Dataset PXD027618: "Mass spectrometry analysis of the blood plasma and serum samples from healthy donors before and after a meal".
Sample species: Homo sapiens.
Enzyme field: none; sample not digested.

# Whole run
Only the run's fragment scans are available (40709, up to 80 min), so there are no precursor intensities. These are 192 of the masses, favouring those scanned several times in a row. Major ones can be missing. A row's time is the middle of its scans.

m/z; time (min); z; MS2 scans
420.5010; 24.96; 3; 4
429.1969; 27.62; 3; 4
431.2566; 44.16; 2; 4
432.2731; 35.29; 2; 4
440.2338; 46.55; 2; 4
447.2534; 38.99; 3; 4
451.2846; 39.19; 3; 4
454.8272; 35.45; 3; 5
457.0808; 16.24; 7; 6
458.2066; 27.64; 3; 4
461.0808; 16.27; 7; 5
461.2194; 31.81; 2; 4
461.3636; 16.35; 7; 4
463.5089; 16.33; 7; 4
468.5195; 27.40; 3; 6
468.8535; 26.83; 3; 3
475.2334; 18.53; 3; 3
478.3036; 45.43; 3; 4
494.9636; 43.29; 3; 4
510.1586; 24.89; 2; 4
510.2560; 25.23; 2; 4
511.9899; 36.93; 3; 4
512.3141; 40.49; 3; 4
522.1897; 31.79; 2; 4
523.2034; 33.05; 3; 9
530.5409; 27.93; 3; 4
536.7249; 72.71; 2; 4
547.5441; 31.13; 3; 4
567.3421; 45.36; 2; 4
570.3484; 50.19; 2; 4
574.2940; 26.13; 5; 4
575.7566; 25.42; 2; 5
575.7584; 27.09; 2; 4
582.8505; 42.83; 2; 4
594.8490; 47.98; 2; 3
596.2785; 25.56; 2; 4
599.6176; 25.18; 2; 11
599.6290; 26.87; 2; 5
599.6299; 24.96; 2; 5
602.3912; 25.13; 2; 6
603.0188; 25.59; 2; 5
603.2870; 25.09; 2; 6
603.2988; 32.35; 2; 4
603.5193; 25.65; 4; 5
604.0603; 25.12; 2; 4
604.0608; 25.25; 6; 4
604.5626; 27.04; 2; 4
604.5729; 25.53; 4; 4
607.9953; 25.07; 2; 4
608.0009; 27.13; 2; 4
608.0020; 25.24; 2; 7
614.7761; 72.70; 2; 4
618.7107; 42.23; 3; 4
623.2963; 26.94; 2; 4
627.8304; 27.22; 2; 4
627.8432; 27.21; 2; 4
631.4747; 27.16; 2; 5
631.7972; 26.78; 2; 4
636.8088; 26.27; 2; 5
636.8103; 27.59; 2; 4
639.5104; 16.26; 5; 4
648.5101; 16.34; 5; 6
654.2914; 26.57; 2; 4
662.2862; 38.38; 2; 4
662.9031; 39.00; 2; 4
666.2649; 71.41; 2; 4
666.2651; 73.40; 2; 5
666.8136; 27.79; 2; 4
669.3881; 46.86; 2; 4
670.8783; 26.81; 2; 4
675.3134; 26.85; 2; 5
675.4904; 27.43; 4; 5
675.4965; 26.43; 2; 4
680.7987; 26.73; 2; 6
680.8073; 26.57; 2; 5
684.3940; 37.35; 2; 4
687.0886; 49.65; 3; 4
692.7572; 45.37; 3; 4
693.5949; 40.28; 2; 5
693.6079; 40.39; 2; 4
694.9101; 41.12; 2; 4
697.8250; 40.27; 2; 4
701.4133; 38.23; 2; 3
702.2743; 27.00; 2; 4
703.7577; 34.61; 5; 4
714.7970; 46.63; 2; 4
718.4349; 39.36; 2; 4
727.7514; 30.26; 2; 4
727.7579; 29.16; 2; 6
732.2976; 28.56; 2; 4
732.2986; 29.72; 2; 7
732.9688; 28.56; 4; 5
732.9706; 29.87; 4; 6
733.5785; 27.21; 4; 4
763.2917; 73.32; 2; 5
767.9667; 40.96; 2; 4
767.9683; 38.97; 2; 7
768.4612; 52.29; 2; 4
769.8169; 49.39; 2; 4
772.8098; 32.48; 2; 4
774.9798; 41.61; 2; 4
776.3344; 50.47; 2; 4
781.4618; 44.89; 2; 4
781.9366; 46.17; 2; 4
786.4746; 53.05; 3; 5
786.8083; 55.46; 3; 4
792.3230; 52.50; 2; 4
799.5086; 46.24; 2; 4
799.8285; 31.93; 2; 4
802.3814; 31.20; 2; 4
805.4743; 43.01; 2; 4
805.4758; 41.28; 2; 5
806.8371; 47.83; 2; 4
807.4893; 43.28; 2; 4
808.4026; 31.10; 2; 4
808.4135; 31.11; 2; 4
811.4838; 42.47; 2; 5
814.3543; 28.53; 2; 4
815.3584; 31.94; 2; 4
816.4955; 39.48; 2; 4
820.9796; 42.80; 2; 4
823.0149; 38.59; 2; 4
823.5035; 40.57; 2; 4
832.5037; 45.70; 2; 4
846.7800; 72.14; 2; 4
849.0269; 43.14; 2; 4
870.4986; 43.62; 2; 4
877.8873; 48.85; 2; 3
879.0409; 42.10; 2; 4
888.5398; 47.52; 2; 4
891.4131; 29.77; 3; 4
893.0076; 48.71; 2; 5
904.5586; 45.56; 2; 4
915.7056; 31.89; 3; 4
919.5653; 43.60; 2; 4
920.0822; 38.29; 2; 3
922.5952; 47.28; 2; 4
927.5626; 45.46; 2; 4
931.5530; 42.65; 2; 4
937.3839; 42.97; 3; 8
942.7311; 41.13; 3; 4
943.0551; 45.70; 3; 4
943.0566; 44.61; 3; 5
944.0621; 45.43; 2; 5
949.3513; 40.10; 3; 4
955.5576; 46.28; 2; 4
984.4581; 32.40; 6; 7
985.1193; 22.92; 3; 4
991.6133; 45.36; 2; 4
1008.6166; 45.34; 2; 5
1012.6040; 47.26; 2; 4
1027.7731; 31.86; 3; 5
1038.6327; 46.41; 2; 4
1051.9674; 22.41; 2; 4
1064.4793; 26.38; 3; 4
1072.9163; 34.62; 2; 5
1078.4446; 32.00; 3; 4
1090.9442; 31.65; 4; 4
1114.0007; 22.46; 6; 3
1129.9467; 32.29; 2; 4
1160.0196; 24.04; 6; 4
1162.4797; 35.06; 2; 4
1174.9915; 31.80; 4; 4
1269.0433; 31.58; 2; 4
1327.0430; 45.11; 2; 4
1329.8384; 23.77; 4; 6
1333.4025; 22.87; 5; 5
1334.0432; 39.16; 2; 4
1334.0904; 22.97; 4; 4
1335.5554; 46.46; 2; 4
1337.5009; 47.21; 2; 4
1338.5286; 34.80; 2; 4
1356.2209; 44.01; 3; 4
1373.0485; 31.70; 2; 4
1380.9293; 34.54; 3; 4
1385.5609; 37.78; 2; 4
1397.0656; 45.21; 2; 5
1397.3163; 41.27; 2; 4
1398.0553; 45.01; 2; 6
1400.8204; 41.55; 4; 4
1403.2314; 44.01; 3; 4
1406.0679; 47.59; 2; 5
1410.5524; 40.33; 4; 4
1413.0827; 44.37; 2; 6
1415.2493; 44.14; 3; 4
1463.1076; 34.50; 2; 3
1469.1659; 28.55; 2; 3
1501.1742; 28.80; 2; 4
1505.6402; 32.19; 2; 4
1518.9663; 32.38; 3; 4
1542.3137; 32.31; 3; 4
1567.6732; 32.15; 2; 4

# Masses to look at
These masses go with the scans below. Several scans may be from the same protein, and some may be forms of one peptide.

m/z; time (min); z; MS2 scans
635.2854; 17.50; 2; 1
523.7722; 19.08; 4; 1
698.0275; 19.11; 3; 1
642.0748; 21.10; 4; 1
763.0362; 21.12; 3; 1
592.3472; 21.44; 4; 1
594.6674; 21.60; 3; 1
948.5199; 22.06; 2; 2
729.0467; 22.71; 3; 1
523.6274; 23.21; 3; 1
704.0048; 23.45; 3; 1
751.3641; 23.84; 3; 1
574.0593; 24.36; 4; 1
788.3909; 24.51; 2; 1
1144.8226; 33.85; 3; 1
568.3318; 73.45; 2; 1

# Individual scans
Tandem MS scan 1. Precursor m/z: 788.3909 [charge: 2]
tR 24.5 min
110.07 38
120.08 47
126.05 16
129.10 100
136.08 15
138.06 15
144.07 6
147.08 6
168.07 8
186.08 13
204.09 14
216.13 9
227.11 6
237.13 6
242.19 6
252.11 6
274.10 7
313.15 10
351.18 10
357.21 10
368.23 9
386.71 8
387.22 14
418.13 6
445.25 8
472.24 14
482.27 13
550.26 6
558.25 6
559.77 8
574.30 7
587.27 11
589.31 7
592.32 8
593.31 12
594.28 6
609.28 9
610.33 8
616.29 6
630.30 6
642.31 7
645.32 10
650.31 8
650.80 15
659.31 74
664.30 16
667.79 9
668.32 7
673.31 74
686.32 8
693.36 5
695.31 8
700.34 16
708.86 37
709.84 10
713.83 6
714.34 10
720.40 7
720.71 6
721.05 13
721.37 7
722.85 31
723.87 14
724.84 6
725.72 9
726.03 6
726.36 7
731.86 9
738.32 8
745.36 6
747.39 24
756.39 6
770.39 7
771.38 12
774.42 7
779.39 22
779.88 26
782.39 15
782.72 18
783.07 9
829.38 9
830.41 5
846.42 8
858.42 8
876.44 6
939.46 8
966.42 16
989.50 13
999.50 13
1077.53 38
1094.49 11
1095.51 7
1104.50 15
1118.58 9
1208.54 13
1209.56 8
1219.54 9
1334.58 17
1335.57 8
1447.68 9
Top candidate: KLDDDLEHQGGHVL
Certainty: almost certain
Marked peaks:
| m/z | ion |
|---|---|
| 673.31 | b12 2+ |
| 110.07 | imm H |
| 722.85 | b13 2+ |
| 779.88 | p-NH3 2+ |
| 747.39 | y7 |
| 779.39 | p-H2O 2+ |
| 1334.58 | y12 |
| 664.30 | b12-H2O 2+ |
| 700.34 | b6 |
| 472.24 | b4 |
| 1208.54 | b11 |
| 989.50 | y9 |
| 482.27 | y5 |
| 593.31 | y6-NH3 |
| 1094.49 | b9 |
| 587.27 | b5 |
| 714.34 | b13-NH3 2+ |
| 357.21 | b3 |
| 829.38 | b7 |
| 1447.68 | y13 |
| 368.23 | y3 |
| 667.79 | y12 2+ |
| 610.33 | y6 |
| 858.42 | y8-H2O |
| 713.83 | b13-H2O 2+ |
| 876.44 | y8 |
| 242.19 | b2 |
| 252.11 | internal GGH |

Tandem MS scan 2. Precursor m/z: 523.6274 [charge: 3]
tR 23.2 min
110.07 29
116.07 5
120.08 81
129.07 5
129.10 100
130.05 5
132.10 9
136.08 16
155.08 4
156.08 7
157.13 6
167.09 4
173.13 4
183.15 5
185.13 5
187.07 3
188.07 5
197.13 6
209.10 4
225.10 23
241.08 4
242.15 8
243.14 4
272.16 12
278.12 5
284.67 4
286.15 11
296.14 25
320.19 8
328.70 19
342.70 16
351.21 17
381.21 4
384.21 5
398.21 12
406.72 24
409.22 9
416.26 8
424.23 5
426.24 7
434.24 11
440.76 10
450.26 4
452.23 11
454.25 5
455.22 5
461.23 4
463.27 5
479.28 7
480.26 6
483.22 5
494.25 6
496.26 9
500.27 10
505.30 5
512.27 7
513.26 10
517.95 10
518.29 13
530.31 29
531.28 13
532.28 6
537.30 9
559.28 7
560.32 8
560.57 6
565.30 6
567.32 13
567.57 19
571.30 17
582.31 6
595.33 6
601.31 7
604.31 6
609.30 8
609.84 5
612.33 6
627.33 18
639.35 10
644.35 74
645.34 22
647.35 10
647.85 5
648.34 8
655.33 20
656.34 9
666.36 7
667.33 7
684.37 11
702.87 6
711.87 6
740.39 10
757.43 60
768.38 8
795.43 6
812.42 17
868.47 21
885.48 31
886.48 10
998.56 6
Top candidate: FKSHALQLNNRQI
Certainty: almost certain
Marked peaks:
| m/z | ion |
|---|---|
| 120.08 | imm F |
| 644.35 | y5 |
| 757.43 | y6 |
| 885.48 | y7 |
| 110.07 | imm H |
| 530.31 | y4 |
| 296.14 | internal SHA |
| 406.72 | b7 2+ |
| 225.10 | internal SH |
| 868.47 | y7-NH3 |
| 627.33 | y5-NH3 |
| 571.30 | b5 |
| 342.70 | b6 2+ |
| 518.29 | p-NH3 3+ M+1 |
| 398.21 | b7-NH3 2+ |
| 684.37 | b6 |
| 286.15 | b5 2+ |
| 500.27 | b4 |
| 647.35 | y11 2+ |
| 517.95 | p-NH3 3+ |
| 409.22 | internal SHAL |
| 132.10 | y1 |
| 416.26 | y3 |
| 242.15 | y2-H2O |
| 795.43 | b7-NH3 |
| 998.56 | y8 |
| 595.33 | y10-NH3 2+ |
| 157.13 | internal AL-CO |
| 424.23 | internal KSHA |
| 185.13 | internal AL |
| 278.12 | internal SHA-H2O |
| 463.27 | b8 2+ |
| 243.14 | y2-NH3 |

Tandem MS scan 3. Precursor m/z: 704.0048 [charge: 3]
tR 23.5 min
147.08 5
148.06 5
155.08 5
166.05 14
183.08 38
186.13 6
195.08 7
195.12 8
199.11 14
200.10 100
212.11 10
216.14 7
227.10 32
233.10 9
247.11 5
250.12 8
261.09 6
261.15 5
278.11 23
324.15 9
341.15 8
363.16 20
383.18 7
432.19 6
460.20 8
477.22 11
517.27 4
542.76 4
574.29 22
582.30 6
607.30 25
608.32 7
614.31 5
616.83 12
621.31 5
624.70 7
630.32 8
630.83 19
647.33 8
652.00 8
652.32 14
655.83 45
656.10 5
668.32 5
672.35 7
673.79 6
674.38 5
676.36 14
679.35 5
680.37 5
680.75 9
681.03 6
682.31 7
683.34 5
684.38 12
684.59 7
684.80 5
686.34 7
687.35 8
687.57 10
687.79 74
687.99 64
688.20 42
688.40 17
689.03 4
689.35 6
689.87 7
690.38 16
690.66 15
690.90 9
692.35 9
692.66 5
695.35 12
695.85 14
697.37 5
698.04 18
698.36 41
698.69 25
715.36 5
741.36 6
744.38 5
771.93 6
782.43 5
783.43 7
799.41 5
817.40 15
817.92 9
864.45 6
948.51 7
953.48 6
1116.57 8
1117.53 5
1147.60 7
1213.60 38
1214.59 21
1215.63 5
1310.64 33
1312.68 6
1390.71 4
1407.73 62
Top candidate: AQYNPEPPPPRTHYSNIE
Certainty: highly likely
Marked peaks:
| m/z | ion |
|---|---|
| 200.10 | b2 |
| 655.83 | y11 2+ |
| 1213.60 | y10 |
| 183.08 | b2-NH3 |
| 1310.64 | y11 |
| 607.30 | y10 2+ |
| 363.16 | b3 |
| 817.40 | y14 2+ |
| 695.85 | y12-NH3 2+ |
| 695.35 | y12-H2O 2+ |
| 477.22 | b4 |
| 647.33 | y11-NH3 2+ |
| 432.19 | y7 2+ |
| 261.15 | y2 |
| 148.06 | y1 |

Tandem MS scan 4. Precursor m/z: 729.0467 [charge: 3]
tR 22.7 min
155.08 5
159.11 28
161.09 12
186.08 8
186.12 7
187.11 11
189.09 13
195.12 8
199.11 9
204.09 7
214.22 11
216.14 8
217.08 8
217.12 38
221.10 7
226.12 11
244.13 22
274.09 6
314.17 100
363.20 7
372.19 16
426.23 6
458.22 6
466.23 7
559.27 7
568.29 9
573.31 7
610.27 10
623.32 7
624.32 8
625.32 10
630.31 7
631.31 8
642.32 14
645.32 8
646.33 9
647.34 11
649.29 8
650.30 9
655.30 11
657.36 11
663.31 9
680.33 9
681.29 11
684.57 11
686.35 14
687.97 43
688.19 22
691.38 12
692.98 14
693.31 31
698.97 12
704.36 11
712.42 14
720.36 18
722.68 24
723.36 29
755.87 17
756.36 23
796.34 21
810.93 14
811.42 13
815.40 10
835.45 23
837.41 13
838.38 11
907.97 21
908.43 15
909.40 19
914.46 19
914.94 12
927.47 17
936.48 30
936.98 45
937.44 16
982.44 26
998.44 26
Top candidate: SVNQDHDLKPLGPKSGPTPPT
Certainty: highly likely
Marked peaks:
| m/z | ion |
|---|---|
| 314.17 | y3 |
| 936.98 | b18 2+ M+1 |
| 217.12 | y2 |
| 936.48 | b18 2+ |
| 159.11 | a2 |
| 909.40 | b8 |
| 927.47 | b18-H2O 2+ |
| 187.11 | b2 |
| 681.29 | b6 |
| 199.11 | y2-H2O |
| 624.32 | b11 2+ |
| 559.27 | b10-NH3 2+ |

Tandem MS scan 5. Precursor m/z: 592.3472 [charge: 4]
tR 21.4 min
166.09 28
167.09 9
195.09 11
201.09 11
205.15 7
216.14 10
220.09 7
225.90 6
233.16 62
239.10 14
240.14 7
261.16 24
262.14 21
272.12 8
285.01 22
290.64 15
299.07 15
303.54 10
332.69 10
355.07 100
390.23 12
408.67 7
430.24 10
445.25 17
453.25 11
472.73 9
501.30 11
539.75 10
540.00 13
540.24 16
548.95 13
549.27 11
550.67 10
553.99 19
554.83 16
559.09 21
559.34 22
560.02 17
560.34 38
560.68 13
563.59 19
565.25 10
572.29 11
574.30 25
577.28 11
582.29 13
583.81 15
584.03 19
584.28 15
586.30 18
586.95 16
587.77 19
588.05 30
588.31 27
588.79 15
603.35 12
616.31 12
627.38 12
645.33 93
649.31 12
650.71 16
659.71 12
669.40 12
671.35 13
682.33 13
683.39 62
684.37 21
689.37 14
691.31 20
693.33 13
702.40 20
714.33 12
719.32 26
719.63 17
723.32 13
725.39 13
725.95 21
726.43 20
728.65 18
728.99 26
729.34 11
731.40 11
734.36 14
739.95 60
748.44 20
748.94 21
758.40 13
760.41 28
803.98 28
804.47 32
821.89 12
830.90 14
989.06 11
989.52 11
Top candidate: IFRPKHTRISELKAEAVKKD
Certainty: highly likely
Marked peaks:
| m/z | ion |
|---|---|
| 683.39 | b11 2+ |
| 233.16 | a2 |
| 739.95 | b12 2+ |
| 560.34 | y5 |
| 803.98 | b13 2+ |
| 760.41 | y7 |
| 261.16 | b2 |
| 262.14 | y2 |
| 650.71 | y17 3+ |
| 689.37 | y6 |
| 659.71 | b17 3+ |
| 390.23 | y3 |
| 501.30 | y9 2+ |
| 989.06 | b17 2+ |
| 272.12 | internal AEA |

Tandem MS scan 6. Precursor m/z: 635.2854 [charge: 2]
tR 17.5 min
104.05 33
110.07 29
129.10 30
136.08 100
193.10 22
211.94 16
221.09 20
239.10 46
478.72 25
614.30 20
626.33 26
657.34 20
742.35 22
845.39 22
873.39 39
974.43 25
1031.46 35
Top candidate: NRGASQAGMTGYG
Certainty: highly likely
Marked peaks:
| m/z | ion |
|---|---|
| 136.08 | imm Y |
| 239.10 | y2 |
| 873.39 | b9 |
| 1031.46 | b11 |
| 104.05 | imm M |
| 974.43 | b10 |
| 478.72 | b10-H2O 2+ |
| 742.35 | b8 |
| 614.30 | b6 |
| 221.09 | y2-H2O |

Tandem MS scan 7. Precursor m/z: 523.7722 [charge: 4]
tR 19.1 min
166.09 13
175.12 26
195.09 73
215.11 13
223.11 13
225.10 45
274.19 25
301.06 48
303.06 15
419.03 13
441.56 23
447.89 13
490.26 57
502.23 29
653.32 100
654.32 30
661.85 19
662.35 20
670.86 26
Top candidate: SHKDLGKKDTETVYSEVR
Certainty: highly likely
Marked peaks:
| m/z | ion |
|---|---|
| 653.32 | y5 |
| 490.26 | y4 |
| 225.10 | b2 |
| 175.12 | y1 |
| 274.19 | y2 |

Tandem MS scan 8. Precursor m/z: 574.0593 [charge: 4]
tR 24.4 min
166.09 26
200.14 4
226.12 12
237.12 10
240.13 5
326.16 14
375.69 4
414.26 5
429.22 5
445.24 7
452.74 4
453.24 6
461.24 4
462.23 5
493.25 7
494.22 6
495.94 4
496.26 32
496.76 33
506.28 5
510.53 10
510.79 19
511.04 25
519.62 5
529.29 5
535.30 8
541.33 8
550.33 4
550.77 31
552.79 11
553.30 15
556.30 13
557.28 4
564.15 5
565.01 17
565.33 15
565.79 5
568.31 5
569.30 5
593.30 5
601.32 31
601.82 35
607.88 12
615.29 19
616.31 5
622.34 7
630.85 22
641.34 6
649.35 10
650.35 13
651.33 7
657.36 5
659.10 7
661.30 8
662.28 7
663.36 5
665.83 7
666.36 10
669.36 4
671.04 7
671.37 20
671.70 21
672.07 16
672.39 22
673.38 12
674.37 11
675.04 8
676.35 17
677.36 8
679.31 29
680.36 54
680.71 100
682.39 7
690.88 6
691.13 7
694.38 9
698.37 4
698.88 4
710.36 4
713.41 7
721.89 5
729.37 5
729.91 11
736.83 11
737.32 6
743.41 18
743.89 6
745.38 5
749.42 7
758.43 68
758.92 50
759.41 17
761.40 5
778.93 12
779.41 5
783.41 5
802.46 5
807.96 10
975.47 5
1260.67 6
Top candidate: GQKDSYVGDEAQSKRGILTLK
Certainty: highly likely
Marked peaks:
| m/z | ion |
|---|---|
| 758.43 | y14 2+ |
| 679.31 | b6 |
| 672.39 | y12 2+ |
| 607.88 | y11 2+ |
| 729.91 | y13 2+ |
| 807.96 | y15 2+ |
| 661.30 | b6-H2O |
| 622.34 | y17 3+ |
| 662.28 | b6-NH3 |
| 749.42 | y14-H2O 2+ |
| 429.22 | b4 |

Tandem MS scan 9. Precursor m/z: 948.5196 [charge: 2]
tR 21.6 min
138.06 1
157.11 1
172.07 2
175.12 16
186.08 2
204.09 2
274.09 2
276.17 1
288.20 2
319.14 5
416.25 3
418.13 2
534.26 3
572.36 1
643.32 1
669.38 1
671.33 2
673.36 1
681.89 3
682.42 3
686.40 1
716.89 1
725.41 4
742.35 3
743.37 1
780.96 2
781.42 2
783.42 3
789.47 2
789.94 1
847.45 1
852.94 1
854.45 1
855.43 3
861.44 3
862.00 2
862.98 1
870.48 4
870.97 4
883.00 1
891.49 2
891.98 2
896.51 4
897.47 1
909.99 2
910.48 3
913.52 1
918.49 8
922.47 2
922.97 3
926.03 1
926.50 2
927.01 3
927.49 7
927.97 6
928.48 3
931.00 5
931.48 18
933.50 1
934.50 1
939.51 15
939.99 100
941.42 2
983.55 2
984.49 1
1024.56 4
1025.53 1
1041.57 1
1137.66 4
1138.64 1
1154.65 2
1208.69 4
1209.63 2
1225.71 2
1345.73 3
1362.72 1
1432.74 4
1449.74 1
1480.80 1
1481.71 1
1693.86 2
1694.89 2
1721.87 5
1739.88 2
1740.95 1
Top candidate: NGFKSHALQLNNRQIR
Certainty: almost certain
Marked peaks:
| m/z | ion |
|---|---|
| 939.99 | p-NH3 2+ |
| 175.12 | y1 |
| 939.51 | p-H2O 2+ |
| 319.14 | b3 |
| 725.41 | y12 2+ |
| 1208.69 | y10-NH3 |
| 1024.56 | y8-NH3 |
| 1137.66 | y9-NH3 |
| 896.51 | y7-NH3 |
| 681.89 | y11 2+ |
| 416.25 | y3 |
| 1345.73 | y11-NH3 |
| 534.26 | b5 |
| 742.35 | b7 |
| 855.43 | b8 |
| 783.42 | y6-NH3 |
| 172.07 | b2 |
| 671.33 | b6 |
| 1225.71 | y10 |
| 789.47 | y13 2+ |
| 891.49 | y15 2+ |
| 288.20 | y2 |
| 686.40 | y5 |
| 913.52 | y7 |
| 157.11 | y1-H2O |
| 862.98 | y14 2+ |
| 716.89 | y12-NH3 2+ |
| 572.36 | y4 |
| 669.38 | y5-NH3 |
| 276.17 | internal FK |
| 1480.80 | b13 |
| 852.94 | b15-NH3 2+ |

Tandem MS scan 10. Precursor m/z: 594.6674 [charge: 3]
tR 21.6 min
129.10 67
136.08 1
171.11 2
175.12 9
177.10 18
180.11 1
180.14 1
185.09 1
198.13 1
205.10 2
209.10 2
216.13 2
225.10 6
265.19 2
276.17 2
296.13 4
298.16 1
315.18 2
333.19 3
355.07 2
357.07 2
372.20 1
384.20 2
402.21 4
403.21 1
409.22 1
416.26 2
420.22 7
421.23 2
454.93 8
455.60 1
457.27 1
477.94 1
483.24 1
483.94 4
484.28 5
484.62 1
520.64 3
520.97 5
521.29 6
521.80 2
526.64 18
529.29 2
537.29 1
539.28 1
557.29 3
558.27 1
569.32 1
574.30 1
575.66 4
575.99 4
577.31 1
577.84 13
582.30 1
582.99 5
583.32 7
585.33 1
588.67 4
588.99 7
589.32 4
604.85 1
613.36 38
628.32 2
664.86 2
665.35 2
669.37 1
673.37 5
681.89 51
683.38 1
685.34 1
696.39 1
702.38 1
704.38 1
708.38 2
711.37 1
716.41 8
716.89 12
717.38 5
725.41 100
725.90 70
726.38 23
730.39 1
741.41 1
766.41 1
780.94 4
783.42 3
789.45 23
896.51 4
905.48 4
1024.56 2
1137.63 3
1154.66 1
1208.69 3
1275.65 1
Against scan 9, this peptide measures about 114.04 Da lighter. The peaks in common include that scan's y1, y3, y11 2+, y12 2+ and y13 2+. Moved by the same mass: that scan's b3 to 205.10 (b2 here), b5 to 420.22 (b4 here), b6 to 557.29 (b5 here), b8 to 741.41 (b7 here).
Top candidate: GFKSHALQLNNRQIR
Certainty: almost certain
Marked peaks:
| m/z | ion |
|---|---|
| 725.41 | y12 2+ |
| 681.89 | y11 2+ |
| 613.36 | y10 2+ |
| 789.45 | y13 2+ |
| 526.64 | y13 3+ |
| 177.10 | a2 |
| 577.84 | y9 2+ |
| 716.89 | y12-NH3 2+ |
| 175.12 | y1 |
| 716.41 | y12-H2O 2+ |
| 588.99 | p-NH3 3+ |
| 420.22 | b4 |
| 225.10 | internal SH |
| 521.29 | y8 2+ |
| 673.37 | y11-NH3 2+ |
| 484.28 | y12 3+ M+1 |
| 483.94 | y12 3+ |
| 588.67 | p-H2O 3+ |
| 780.94 | y13-NH3 2+ |
| 402.21 | b4-H2O |
| 296.13 | internal SHA |
| 896.51 | y7-NH3 |
| 575.66 | y14 3+ |
| 783.42 | y6-NH3 |
| 333.19 | b3 |
| 557.29 | b5 |
| 1137.63 | y9-NH3 |
| 1208.69 | y10-NH3 |
| 205.10 | b2 |
| 209.10 | internal HA |
| 1024.56 | y8-NH3 |
| 276.17 | internal FK |
| 628.32 | b6 |
| 216.13 | internal KS |
| 315.18 | b3-H2O |
| 416.26 | y3 |
| 669.37 | y5-NH3 |
| 604.85 | y10-NH3 2+ |
| 539.28 | b5-H2O |
| 457.27 | y7 2+ |
| 198.13 | internal KS-H2O |
| 409.22 | internal SHAL |
| 741.41 | b7 |
| 569.32 | y9-NH3 2+ |
| 1154.66 | y9 |

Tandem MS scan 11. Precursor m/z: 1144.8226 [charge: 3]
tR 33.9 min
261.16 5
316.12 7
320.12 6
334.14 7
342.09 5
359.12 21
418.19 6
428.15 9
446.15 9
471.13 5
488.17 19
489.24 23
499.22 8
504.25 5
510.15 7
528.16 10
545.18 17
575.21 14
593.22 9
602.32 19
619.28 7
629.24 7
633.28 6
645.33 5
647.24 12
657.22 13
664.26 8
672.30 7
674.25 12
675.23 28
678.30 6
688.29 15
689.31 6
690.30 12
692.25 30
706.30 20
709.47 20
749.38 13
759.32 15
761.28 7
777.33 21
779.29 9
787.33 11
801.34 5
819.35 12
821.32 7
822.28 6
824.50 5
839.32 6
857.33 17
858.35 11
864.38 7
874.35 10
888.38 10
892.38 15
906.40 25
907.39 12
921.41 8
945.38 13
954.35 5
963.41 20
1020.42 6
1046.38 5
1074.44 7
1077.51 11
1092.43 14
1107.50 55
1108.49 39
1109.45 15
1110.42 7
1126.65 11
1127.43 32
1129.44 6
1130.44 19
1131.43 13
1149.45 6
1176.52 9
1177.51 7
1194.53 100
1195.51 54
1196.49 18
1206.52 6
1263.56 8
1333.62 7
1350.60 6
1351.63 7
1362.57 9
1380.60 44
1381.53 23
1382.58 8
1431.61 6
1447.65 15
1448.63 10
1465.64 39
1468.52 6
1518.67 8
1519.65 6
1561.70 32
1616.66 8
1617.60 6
Top candidate: unidentified

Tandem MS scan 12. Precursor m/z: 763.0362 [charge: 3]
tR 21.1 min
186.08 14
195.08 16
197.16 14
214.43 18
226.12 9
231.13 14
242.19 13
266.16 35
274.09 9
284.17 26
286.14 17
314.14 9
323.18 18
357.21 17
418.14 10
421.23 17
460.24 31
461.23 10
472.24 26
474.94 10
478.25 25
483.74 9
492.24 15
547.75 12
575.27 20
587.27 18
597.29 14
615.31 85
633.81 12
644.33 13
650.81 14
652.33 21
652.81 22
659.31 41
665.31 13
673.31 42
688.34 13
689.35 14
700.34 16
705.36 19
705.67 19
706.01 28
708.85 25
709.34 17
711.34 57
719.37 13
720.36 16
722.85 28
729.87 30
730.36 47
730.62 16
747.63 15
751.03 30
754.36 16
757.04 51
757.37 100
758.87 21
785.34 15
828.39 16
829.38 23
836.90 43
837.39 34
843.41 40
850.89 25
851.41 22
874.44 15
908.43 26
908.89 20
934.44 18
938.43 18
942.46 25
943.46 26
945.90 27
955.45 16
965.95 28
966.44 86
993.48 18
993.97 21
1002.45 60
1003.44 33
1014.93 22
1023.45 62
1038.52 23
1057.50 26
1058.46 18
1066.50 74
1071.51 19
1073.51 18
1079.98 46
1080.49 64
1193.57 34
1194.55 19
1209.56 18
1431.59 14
Compared with scan 1, the neutral mass is about 711.32 Da heavier. The peaks in common include that scan's b2, b3, b4, b5, b6, b7, b12 2+ and b13 2+. Shifted by that mass, divided by the ion's charge: scan 1's y5 to 1193.57 (y11 here), y12 2+ to 1023.45 (y18 2+ here).
Top candidate: KLDDDLEHQGGHVLDHGHKH
Certainty: almost certain
Marked peaks:
| m/z | ion |
|---|---|
| 757.37 | p-NH3 3+ |
| 966.44 | b8 |
| 615.31 | y5 |
| 1066.50 | b19 2+ |
| 1023.45 | y18 2+ |
| 1002.45 | b18 2+ |
| 757.04 | p-H2O 3+ |
| 1079.98 | y19 2+ |
| 836.90 | b15 2+ |
| 673.31 | b12 2+ |
| 843.41 | y7 |
| 266.16 | y2-H2O |
| 1193.57 | y11 |
| 729.87 | y13 2+ |
| 965.95 | y17 2+ |
| 722.85 | b13 2+ |
| 472.24 | b4 |
| 1057.50 | b19-H2O 2+ |
| 908.43 | y16 2+ |
| 284.17 | y2 |
| 478.25 | y4 |
| 829.38 | b7 |
| 652.81 | y12-NH3 2+ |
| 1014.93 | y18-NH3 2+ |
| 652.33 | y12-H2O 2+ |
| 993.97 | b18-NH3 2+ |
| 1071.51 | y19-NH3 2+ |
| 587.27 | b5 |
| 993.48 | b18-H2O 2+ |
| 323.18 | internal GHK |
| 357.21 | b3 |
| 421.23 | y3 |
| 828.39 | b15-NH3 2+ |
| 195.08 | internal GH |
| 700.34 | b6 |
| 597.29 | y11 2+ |
| 242.19 | b2 |
| 547.75 | b9 2+ |
| 461.23 | y4-NH3 |
| 483.74 | b8 2+ |

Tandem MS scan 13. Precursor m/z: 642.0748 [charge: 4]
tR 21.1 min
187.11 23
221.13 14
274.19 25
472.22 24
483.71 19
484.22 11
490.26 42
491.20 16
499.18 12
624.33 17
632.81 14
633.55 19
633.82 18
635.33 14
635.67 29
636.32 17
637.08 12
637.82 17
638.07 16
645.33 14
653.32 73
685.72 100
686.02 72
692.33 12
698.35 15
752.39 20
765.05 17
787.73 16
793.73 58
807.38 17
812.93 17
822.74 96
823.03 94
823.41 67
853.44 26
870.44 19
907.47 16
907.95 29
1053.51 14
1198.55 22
Relative to scan 7, this peptide measures about 473.21 Da heavier. Recurring here: that scan's y2, y4 and y5.
Top candidate: VSSAESHKDLGKKDTETVYSEVR
Certainty: highly likely
Marked peaks:
| m/z | ion |
|---|---|
| 822.74 | y22 3+ |
| 653.32 | y5 |
| 793.73 | y21 3+ |
| 490.26 | y4 |
| 853.44 | y7 |
| 274.19 | y2 |
| 187.11 | b2 |
| 1198.55 | y10 |
| 752.39 | y6 |
| 870.44 | y15 2+ |
| 637.82 | p-NH3 4+ |
| 812.93 | y14 2+ |
| 638.07 | p-NH3 4+ M+1 |

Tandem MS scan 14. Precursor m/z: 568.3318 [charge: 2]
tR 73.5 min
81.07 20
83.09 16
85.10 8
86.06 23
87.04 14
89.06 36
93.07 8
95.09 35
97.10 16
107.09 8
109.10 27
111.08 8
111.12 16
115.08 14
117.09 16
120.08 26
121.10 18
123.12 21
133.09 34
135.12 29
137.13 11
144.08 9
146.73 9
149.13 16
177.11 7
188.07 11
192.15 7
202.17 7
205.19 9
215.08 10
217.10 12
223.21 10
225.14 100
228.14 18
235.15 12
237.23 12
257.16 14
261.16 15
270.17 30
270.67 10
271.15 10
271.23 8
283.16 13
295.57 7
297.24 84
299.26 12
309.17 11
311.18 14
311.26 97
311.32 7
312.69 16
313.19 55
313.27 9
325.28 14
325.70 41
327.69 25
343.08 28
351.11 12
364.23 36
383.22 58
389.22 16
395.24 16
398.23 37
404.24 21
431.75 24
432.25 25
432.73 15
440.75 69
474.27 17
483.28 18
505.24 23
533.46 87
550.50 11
Top candidate: no confident match

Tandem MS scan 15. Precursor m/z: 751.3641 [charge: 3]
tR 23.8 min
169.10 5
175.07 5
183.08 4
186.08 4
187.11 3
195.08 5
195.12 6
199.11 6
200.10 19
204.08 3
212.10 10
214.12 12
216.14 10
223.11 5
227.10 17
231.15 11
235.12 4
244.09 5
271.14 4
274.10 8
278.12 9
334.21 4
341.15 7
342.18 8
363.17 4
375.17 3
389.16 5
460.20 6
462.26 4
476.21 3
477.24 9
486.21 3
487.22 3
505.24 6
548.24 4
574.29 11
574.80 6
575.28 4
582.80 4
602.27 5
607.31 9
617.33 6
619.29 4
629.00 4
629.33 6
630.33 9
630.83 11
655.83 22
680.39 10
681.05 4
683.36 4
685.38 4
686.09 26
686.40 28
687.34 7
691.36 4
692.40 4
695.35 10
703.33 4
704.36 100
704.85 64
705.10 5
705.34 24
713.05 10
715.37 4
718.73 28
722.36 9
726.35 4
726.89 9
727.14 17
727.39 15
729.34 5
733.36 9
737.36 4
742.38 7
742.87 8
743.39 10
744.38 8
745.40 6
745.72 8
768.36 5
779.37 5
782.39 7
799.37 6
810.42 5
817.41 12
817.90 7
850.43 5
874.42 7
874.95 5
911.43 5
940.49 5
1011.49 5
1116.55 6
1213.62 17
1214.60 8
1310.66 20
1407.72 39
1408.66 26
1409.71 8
Against scan 3, this peptide measures about 142.08 Da heavier. Recurring here: scan 3's y10, y10 2+, y11, y11 2+ and y14 2+. Shifted by that mass: that scan's b2 to 342.18 (b4 here), b3 to 505.24 (b5 here), b4 to 619.29 (b6 here).
Top candidate: AAAQYNPEPPPPRTHYSNIE
Certainty: highly likely
Marked peaks:
| m/z | ion |
|---|---|
| 704.36 | y12 2+ |
| 1407.72 | y12 |
| 655.83 | y11 2+ |
| 1310.66 | y11 |
| 1213.62 | y10 |
| 817.41 | y14 2+ |
| 214.12 | b3 |
| 695.35 | b13 2+ |
| 607.31 | y10 2+ |
| 342.18 | b4 |
| 341.15 | internal NPE |
| 874.42 | y15 2+ |
| 505.24 | b5 |
| 1116.55 | y9 |
| 602.27 | b6-NH3 |
| 271.14 | internal AAQ |
| 619.29 | b6 |
| 737.36 | b14-NH3 2+ |
| 363.17 | internal AQY |

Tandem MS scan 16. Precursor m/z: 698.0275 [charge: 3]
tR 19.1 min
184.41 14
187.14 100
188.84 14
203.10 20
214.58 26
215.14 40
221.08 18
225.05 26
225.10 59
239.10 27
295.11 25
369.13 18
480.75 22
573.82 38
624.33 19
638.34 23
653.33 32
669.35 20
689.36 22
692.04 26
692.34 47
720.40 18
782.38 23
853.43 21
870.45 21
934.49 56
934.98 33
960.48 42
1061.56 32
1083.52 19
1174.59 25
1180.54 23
Relative to scan 13, this peptide measures about 473.21 Da lighter. Shared peaks include that scan's y5, y7 and y15 2+.
Top candidate: SHKDLGKKDTETVYSEVR
Certainty: highly likely
Marked peaks:
| m/z | ion |
|---|---|
| 225.10 | b2 |
| 934.49 | y16 2+ |
| 692.34 | p-NH3 3+ |
| 653.33 | y5 |
| 692.04 | p-H2O 3+ |
| 1180.54 | y10-H2O |
| 638.34 | b6 |
| 870.45 | y15 2+ |
| 853.43 | y7 |
| 1083.52 | y9 |

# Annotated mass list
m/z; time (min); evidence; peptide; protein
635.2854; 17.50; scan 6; NRGASQAGMTGYG; TAGLN2 (or a close relative)
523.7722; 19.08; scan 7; SHKDLGKKDTETVYSEVR; PECAM1
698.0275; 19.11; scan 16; SHKDLGKKDTETVYSEVR; PECAM1
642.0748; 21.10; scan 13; VSSAESHKDLGKKDTETVYSEVR; PECAM1
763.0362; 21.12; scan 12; KLDDDLEHQGGHVLDHGHKH; KNG1
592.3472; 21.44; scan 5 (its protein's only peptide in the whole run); IFRPKHTRISELKAEAVKKD; IGFBP5 (rests on one peptide)
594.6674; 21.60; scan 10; GFKSHALQLNNRQIR; C4A (or a close relative)
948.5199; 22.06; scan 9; NGFKSHALQLNNRQIR; C4A (or a close relative)
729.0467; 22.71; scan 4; SVNQDHDLKPLGPKSGPTPPT; FYB1
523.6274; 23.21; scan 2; FKSHALQLNNRQI; C4A (or a close relative)
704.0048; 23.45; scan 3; AQYNPEPPPPRTHYSNIE; CAPNS1
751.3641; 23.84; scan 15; AAAQYNPEPPPPRTHYSNIE; CAPNS1
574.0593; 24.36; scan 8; GQKDSYVGDEAQSKRGILTLK; ACTG1 (or a close relative)
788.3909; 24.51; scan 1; KLDDDLEHQGGHVL; KNG1
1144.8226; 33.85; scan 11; no label; -
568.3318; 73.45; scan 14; no label; -

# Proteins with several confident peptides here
- Scans 1 and 12: 2 peptides of Kininogen-1 (KNG1, P01042). These scans cover residues 478-497 of its 644 residues.
- Scans 2, 9 and 10: 3 peptides of Complement C4-A (C4A, P0C0L4). These scans cover residues 1337-1352 of its 1744 residues. Each could also come from a close relative.
- Scans 3 and 15: 2 peptides of Calpain small subunit 1 (CAPNS1, P04632). These scans cover residues 72-91 of its 268 residues.
- Scans 7, 13 and 16: 2 peptides of Platelet endothelial cell adhesion molecule (PECAM1, P16284). These scans cover residues 695-717 of its 738 residues.